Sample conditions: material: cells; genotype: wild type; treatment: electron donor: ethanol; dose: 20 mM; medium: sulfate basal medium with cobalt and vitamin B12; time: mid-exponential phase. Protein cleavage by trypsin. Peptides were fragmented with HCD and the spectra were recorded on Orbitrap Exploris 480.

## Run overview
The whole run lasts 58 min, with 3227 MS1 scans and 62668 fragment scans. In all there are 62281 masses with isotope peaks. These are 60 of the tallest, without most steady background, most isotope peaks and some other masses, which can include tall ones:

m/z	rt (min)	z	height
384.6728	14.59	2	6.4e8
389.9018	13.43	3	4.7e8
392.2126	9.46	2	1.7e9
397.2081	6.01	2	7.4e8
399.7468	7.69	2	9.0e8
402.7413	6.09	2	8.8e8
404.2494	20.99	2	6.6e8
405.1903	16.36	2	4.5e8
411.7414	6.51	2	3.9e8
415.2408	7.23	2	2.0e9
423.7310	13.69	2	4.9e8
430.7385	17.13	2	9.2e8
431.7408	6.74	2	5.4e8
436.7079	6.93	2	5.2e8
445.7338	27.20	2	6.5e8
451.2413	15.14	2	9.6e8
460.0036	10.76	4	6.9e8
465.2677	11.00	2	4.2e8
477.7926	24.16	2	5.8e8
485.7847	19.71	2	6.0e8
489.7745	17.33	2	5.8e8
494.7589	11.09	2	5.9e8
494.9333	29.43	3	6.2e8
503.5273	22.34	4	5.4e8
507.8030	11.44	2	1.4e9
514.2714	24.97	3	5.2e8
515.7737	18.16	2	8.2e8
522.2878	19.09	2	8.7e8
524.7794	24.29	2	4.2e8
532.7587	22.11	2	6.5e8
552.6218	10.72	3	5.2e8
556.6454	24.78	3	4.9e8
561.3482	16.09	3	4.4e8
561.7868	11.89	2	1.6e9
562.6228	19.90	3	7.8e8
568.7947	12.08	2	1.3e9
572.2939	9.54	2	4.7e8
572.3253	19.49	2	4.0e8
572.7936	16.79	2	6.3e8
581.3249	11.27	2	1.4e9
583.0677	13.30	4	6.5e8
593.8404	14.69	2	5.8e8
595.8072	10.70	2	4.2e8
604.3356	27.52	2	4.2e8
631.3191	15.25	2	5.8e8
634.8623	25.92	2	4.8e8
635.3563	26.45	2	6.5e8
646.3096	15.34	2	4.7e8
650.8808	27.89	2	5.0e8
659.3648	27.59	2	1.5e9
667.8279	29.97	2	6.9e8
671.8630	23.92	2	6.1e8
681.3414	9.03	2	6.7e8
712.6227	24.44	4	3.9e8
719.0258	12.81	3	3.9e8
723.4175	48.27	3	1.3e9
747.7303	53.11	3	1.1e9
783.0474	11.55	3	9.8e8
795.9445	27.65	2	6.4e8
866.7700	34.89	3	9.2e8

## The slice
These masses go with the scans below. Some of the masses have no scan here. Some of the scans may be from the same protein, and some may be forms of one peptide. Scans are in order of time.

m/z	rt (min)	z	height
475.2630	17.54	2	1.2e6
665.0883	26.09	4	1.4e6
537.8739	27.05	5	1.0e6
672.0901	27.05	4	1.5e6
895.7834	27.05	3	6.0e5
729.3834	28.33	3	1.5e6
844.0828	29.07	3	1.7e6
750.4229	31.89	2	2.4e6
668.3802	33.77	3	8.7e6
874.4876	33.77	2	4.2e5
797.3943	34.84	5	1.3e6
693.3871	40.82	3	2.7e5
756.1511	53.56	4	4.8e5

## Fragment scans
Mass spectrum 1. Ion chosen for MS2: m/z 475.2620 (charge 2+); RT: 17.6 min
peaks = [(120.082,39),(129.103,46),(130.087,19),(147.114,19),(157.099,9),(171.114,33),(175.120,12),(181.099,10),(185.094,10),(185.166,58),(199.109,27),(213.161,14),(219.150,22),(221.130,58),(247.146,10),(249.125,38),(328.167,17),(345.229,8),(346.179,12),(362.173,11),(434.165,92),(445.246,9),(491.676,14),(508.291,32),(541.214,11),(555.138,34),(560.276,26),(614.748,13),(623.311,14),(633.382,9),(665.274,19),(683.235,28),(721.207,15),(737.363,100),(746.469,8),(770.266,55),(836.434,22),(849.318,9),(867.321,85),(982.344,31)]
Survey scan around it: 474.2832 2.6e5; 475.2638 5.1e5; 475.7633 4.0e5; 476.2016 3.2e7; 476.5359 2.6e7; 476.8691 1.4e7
Assignment: LVNDYGIR, 99%
Protein: B12-binding domain-containing radical SAM protein (C3Y92_03580, A0A4P6HGX7, Solidesulfovibrio carbinolicus)
Peak identities:
175.120,y1
345.229,y3
508.291,y4
737.363,y6
836.434,y7
213.161,b2
185.166,a2

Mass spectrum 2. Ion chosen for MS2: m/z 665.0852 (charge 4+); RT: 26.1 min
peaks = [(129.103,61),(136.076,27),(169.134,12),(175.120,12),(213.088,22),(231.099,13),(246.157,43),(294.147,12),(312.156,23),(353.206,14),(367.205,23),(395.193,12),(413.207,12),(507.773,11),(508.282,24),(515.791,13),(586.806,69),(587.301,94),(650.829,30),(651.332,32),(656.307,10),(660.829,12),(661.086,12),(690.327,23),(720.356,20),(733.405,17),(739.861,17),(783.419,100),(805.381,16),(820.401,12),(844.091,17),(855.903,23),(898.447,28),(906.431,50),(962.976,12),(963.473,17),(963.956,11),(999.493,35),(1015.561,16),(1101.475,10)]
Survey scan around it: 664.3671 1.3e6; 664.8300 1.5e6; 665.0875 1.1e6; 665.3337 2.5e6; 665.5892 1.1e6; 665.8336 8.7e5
Assignment: KAGLEPHITTMVGYPWETREDAR, 90%
Protein: B12-binding domain-containing radical SAM protein (C3Y92_03580, A0A4P6HGX7, Solidesulfovibrio carbinolicus)
Peak identities:
175.120,y1
246.157,y2
690.327,y11(2+)
739.861,y12(2+)
805.381,y13(2+)
855.903,y14(2+)
906.431,y15(2+)
962.976,y16(2+)
720.356,y18(3+)
733.405,b7
367.205,b7(2+)
515.791,b10-H2O(2+)
660.829,p-NH3(4+)
136.076,imm(Y)
963.473,y16(2+) 13C

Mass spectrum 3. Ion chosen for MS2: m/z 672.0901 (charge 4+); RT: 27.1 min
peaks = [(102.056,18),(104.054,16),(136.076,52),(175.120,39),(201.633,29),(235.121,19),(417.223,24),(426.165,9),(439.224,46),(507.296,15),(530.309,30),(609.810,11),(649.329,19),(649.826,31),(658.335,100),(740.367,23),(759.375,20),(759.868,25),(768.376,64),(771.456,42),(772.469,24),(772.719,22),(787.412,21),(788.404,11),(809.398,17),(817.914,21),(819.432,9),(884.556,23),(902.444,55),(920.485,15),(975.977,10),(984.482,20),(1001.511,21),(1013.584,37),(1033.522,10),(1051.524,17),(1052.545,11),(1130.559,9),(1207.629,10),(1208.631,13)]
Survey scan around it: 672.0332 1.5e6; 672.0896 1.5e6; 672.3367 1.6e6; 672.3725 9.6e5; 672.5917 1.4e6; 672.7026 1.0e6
Assignment: AGLEPHITTMVGYPWETREDARR, 90%
Protein: B12-binding domain-containing radical SAM protein (C3Y92_03580, A0A4P6HGX7, Solidesulfovibrio carbinolicus)
Peak identities:
175.120,y1
201.633,y3(2+)
609.810,y9(2+)
658.335,y10(2+)
439.224,y10(3+)
768.376,y12(2+)
817.914,y13(2+)
984.482,y16(2+)
819.432,b8
920.485,b9
1051.524,b10
1207.629,b12
649.329,y10-H2O(2+)
649.826,y10-NH3(2+)
759.375,y12-H2O(2+)
759.868,y12-NH3(2+)
809.398,y13-NH3(2+)
975.977,y16-NH3(2+)
1033.522,b10-H2O
235.121,PH internal
102.056,imm(E)
104.054,imm(M)
136.076,imm(Y)
1208.631,b12 13C
Further peaks fit a co-eluting peptide: YIRPALGIEVDEQLNQR (3+, m/z 672.03): y3 417.223, b4 530.309, b7 771.456, y6 787.412, y7 902.444, y8 1001.511, b9 1013.584

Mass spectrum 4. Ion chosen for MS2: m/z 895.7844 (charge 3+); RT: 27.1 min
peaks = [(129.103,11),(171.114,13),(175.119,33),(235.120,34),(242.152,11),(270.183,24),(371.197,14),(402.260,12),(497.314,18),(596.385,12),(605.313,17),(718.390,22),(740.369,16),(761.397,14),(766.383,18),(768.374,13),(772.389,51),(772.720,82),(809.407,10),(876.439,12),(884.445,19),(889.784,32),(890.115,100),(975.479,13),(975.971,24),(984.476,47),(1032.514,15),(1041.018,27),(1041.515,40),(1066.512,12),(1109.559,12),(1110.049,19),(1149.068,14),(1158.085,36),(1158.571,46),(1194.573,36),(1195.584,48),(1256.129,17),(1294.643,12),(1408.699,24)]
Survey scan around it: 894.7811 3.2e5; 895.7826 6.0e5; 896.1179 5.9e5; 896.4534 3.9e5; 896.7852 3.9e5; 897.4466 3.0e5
Same neutral mass as scan 3, at another charge and at about the same time. Recurring here: that scan's y1, y12(2+) and y16(2+).
Assignment: AGLEPHITTMVGYPWETREDARR, 90%
Protein: B12-binding domain-containing radical SAM protein (C3Y92_03580, A0A4P6HGX7, Solidesulfovibrio carbinolicus)
Peak identities:
175.119,y1
402.260,y3
1032.514,y8
768.374,y12(2+)
984.476,y16(2+)
1041.018,y17(2+)
1109.559,y18(2+)
1158.085,y19(2+)
242.152,b3
371.197,b4
605.313,b6
718.390,b7
1256.129,b22(2+)
809.407,y13-NH3(2+)
975.479,y16-H2O(2+)
975.971,y16-NH3(2+)
1149.068,y19-H2O(2+)
889.784,p-H2O(3+)
890.115,p-NH3(3+)
171.114,GL internal
235.120,PH internal
1041.515,y17(2+) 13C

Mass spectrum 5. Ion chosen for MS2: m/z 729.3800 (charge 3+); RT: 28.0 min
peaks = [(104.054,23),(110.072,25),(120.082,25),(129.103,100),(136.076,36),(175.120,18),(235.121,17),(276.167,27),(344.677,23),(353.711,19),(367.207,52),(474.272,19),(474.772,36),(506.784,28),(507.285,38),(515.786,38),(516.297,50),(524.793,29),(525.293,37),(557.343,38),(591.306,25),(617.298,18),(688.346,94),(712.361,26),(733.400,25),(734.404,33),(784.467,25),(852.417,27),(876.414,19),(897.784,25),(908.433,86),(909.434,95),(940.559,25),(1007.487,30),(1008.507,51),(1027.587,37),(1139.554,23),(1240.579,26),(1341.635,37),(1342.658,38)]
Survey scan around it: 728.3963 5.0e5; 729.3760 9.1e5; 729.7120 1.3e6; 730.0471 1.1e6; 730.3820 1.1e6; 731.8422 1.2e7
Compared with scan 2, the neutral mass is about 471.19 Da lighter. The peaks in common include that scan's b7, b7(2+) and y1.
Assignment: KAGLEPHITTMVGYPWETR, 90%
Protein: B12-binding domain-containing radical SAM protein (C3Y92_03580, A0A4P6HGX7, Solidesulfovibrio carbinolicus)
Peak identities:
175.120,y1
276.167,y2
688.346,y5
344.677,y5(2+)
908.433,y7
1007.487,y8
733.400,b7
367.207,b7(2+)
474.272,b9(2+)
524.793,b10(2+)
120.082,b3-H2O(2+)
515.786,b10-H2O(2+)
104.054,imm(M)
110.072,imm(H)
136.076,imm(Y)
525.293,b10(2+) 13C
909.434,y7 13C

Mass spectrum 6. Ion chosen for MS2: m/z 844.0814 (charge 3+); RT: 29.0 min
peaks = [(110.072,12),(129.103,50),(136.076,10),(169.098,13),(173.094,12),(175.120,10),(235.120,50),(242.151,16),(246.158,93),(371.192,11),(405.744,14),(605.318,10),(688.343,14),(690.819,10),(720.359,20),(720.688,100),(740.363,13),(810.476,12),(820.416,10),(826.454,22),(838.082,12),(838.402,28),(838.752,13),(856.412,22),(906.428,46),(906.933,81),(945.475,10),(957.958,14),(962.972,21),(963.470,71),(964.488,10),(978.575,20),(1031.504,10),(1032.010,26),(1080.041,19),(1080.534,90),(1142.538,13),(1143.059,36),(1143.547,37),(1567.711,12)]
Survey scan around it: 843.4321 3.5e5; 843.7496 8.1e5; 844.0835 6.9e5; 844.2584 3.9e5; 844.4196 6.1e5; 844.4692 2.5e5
Assignment: AGLEPHITTMVGYPWETREDAR via the M+1 peak, 90%
Protein: B12-binding domain-containing radical SAM protein (C3Y92_03580, A0A4P6HGX7, Solidesulfovibrio carbinolicus)
Peak identities:
175.120,y1
246.158,y2
906.428,y15(2+)
962.972,y16(2+)
1031.504,y17(2+)
242.151,b3
371.192,b4
1142.538,b20(2+)
838.082,p-NH3(3+)
110.072,imm(H)
136.076,imm(Y)
906.933,y15(2+) 13C
963.470,y16(2+) 13C
1032.010,y17(2+) 13C

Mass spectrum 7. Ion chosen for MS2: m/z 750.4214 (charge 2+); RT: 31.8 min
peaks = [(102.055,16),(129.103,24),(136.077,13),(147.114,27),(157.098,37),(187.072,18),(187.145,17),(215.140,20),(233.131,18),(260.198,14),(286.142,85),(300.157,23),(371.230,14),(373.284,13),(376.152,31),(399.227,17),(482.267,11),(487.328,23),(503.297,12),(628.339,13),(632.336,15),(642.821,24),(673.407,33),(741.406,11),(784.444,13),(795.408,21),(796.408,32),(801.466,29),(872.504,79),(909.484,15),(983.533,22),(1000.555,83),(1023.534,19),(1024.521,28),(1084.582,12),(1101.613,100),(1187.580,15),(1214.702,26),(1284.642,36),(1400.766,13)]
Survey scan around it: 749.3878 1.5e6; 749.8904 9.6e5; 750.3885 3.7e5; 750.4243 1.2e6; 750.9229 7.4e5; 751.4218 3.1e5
Assignment: VGELTQAQWNLLK, 99%
Protein: B12-binding domain-containing radical SAM protein (C3Y92_03580, A0A4P6HGX7, Solidesulfovibrio carbinolicus)
Peak identities:
147.114,y1
260.198,y2
373.284,y3
487.328,y4
673.407,y5
801.466,y6
872.504,y7
1000.555,y8
1101.613,y9
1214.702,y10
1400.766,y12
157.098,b2
286.142,b3
399.227,b4
628.339,b6
784.444,y6-NH3
983.533,y8-NH3
1084.582,y9-NH3
482.267,b5-H2O
129.103,a2
371.230,a4
187.072,GE internal
187.145,LT-CO internal
215.140,LT internal
300.157,GEL internal
102.055,imm(E)

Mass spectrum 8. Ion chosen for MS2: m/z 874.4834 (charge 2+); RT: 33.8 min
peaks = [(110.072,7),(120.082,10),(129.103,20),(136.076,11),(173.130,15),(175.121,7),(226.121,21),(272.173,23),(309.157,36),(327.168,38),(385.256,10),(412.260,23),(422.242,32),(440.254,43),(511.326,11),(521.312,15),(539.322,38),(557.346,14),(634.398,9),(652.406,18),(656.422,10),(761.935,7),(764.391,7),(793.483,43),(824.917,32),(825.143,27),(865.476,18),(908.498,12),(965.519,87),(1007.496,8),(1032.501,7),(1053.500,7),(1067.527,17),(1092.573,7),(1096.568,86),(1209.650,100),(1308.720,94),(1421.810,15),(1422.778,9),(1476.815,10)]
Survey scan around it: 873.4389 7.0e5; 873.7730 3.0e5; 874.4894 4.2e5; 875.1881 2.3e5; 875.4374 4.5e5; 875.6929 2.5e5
Assignment: PGATIVLMGDHVTALPR, 99%
Protein: B12-binding domain-containing radical SAM protein (C3Y92_03580, A0A4P6HGX7, Solidesulfovibrio carbinolicus)
Peak identities:
175.121,y1
272.173,y2
385.256,y3
557.346,y5
656.422,y6
793.483,y7
908.498,y8
965.519,y9
1096.568,y10
1209.650,y11
1308.720,y12
1421.810,y13
761.935,y14(2+)
226.121,b3
327.168,b4
440.254,b5
539.322,b6
652.406,b7
1092.573,b11
1476.815,b15
309.157,b4-H2O
422.242,b5-H2O
521.312,b6-H2O
634.398,b7-H2O
412.260,a5
511.326,a6
865.476,p-H2O(2+)
110.072,imm(H)

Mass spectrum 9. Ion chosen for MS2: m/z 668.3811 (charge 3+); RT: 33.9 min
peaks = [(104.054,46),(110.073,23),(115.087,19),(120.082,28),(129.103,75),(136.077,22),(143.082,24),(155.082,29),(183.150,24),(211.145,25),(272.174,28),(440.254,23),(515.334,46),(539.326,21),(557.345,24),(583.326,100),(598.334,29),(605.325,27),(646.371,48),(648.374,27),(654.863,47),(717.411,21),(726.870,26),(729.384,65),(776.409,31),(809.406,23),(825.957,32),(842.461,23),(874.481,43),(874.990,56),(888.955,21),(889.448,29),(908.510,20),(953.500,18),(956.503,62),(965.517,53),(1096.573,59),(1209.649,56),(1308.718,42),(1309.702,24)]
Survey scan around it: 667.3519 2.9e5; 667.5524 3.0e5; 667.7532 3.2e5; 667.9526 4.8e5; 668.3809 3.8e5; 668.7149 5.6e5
Against scan 8, this peptide measures about 255.17 Da heavier. The two peak together, so the shorter may have broken off the longer in the ion source. Recurring here: scan 8's y2, y5, y8, y9, y10, y11 and y12.
Assignment: AALPGATIVLMGDHVTALPR, 99%
Protein: B12-binding domain-containing radical SAM protein (C3Y92_03580, A0A4P6HGX7, Solidesulfovibrio carbinolicus)
Peak identities:
272.174,y2
557.345,y5
908.510,y8
965.517,y9
1096.573,y10
1209.649,y11
605.325,y11(2+)
1308.718,y12
654.863,y12(2+)
825.957,y16(2+)
874.481,y17(2+)
583.326,y17(3+)
143.082,b2
539.326,y5-H2O
115.087,a2
440.254,PGATI internal
104.054,imm(M)
110.073,imm(H)
874.990,y17(2+) 13C

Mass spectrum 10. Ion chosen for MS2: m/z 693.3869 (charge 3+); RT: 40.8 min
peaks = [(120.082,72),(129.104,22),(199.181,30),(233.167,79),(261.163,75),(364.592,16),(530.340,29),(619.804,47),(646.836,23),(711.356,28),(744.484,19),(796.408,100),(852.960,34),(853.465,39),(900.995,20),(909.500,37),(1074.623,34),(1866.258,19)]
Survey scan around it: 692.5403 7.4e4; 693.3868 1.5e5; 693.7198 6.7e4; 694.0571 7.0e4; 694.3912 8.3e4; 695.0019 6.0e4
Assignment: FILIGLESMSQDTLNRLK, 90%
Protein: B12-binding domain-containing radical SAM protein (C3Y92_03580, A0A4P6HGX7, Solidesulfovibrio carbinolicus)
Peak identities:
530.340,y4
744.484,y6
646.836,y11(2+)
711.356,y12(2+)
796.408,y14(2+)
852.960,y15(2+)
909.500,y16(2+)
261.163,b2
129.104,y1-H2O
900.995,y16-NH3(2+)
233.167,a2
120.082,imm(F)
853.465,y15(2+) 13C

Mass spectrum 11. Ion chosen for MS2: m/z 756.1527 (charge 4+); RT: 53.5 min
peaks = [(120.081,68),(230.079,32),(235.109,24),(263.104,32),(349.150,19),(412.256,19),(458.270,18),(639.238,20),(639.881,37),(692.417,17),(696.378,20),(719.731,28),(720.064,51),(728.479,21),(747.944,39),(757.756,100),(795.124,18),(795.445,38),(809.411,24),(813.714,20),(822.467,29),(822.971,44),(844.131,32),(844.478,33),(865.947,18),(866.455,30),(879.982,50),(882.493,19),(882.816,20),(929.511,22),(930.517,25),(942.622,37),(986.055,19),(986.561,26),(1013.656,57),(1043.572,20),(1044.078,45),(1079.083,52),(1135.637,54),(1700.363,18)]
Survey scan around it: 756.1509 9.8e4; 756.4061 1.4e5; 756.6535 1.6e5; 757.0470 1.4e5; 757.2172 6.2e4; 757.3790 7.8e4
Assignment: GGDFDFILADLVDHLDGRPVALPAGVWR, 90%
Protein: B12-binding domain-containing radical SAM protein (C3Y92_03580, A0A4P6HGX7, Solidesulfovibrio carbinolicus)
Peak identities:
639.881,y12(2+)
822.467,y15(2+)
879.982,y16(2+)
929.511,y17(2+)
986.055,y18(2+)
1043.572,y19(2+)
1079.083,y20(2+)
719.731,y20(3+)
1135.637,y21(2+)
795.124,y22(3+)
844.131,y23(3+)
882.493,y24(3+)
230.079,b3
639.238,b6
120.081,imm(F)
720.064,y20(3+) 13C
822.971,y15(2+) 13C
986.561,y18(2+) 13C
1044.078,y19(2+) 13C

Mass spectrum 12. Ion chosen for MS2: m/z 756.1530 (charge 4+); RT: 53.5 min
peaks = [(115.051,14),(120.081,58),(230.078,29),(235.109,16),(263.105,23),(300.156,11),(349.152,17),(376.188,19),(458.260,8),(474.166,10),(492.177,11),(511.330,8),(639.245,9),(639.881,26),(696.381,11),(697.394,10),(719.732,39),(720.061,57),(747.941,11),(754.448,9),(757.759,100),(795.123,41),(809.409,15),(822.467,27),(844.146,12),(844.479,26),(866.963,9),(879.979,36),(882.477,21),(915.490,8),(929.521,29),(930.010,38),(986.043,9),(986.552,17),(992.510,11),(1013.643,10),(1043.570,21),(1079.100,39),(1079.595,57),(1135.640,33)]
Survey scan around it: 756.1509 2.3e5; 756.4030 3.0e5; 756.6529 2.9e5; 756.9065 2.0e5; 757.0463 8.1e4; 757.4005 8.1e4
Same precursor as scan 11 and at about the same time. Recurring here: that scan's y18(2+), y19(2+), y20(2+), y20(3+), y21(2+), y22(3+), y23(3+) and y24(3+).
Assignment: GGDFDFILADLVDHLDGRPVALPAGVWR, 99%
Protein: B12-binding domain-containing radical SAM protein (C3Y92_03580, A0A4P6HGX7, Solidesulfovibrio carbinolicus)
Peak identities:
639.881,y12(2+)
697.394,y13(2+)
822.467,y15(2+)
879.979,y16(2+)
929.521,y17(2+)
986.043,y18(2+)
1043.570,y19(2+)
1079.100,y20(2+)
719.732,y20(3+)
1135.640,y21(2+)
795.123,y22(3+)
844.146,y23(3+)
882.477,y24(3+)
115.051,b2
230.078,b3
492.177,b5
639.245,b6
474.166,b5-H2O
235.109,DF-CO internal
263.105,DF internal
300.156,LAD internal
376.188,DFI internal
120.081,imm(F)
720.061,y20(3+) 13C
844.479,y23(3+) 13C
986.552,y18(2+) 13C
1079.595,y20(2+) 13C

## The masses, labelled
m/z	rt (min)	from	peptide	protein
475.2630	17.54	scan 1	LVNDYGIR	B12-binding domain-containing radical SAM protein (A0A4P6HGX7)
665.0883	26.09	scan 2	KAGLEPHITTMVGYPWETREDAR	B12-binding domain-containing radical SAM protein (A0A4P6HGX7)
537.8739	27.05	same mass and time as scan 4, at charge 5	AGLEPHITTMVGYPWETREDARR	B12-binding domain-containing radical SAM protein (A0A4P6HGX7)
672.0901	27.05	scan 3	AGLEPHITTMVGYPWETREDARR	B12-binding domain-containing radical SAM protein (A0A4P6HGX7)
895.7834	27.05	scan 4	AGLEPHITTMVGYPWETREDARR	B12-binding domain-containing radical SAM protein (A0A4P6HGX7)
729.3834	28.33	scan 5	KAGLEPHITTMVGYPWETR	B12-binding domain-containing radical SAM protein (A0A4P6HGX7)
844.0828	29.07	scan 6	AGLEPHITTMVGYPWETREDAR via the M+1 peak	B12-binding domain-containing radical SAM protein (A0A4P6HGX7)
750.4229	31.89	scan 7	VGELTQAQWNLLK	B12-binding domain-containing radical SAM protein (A0A4P6HGX7)
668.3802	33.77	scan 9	AALPGATIVLMGDHVTALPR	B12-binding domain-containing radical SAM protein (A0A4P6HGX7)
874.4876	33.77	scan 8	PGATIVLMGDHVTALPR	B12-binding domain-containing radical SAM protein (A0A4P6HGX7)
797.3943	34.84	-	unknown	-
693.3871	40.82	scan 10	FILIGLESMSQDTLNRLK	B12-binding domain-containing radical SAM protein (A0A4P6HGX7)
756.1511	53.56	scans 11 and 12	GGDFDFILADLVDHLDGRPVALPAGVWR	B12-binding domain-containing radical SAM protein (A0A4P6HGX7)

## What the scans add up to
- Scans 1, 2, 3, 4, 5, 6, 7, 8, 9, 10, 11 and 12: 10 peptides of B12-binding domain-containing radical SAM protein (C3Y92_03580, A0A4P6HGX7, Solidesulfovibrio carbinolicus). These scans cover residues 101-120, 134-161, 250-257, 296-308, 314-331 and 348-371 of its 491 residues.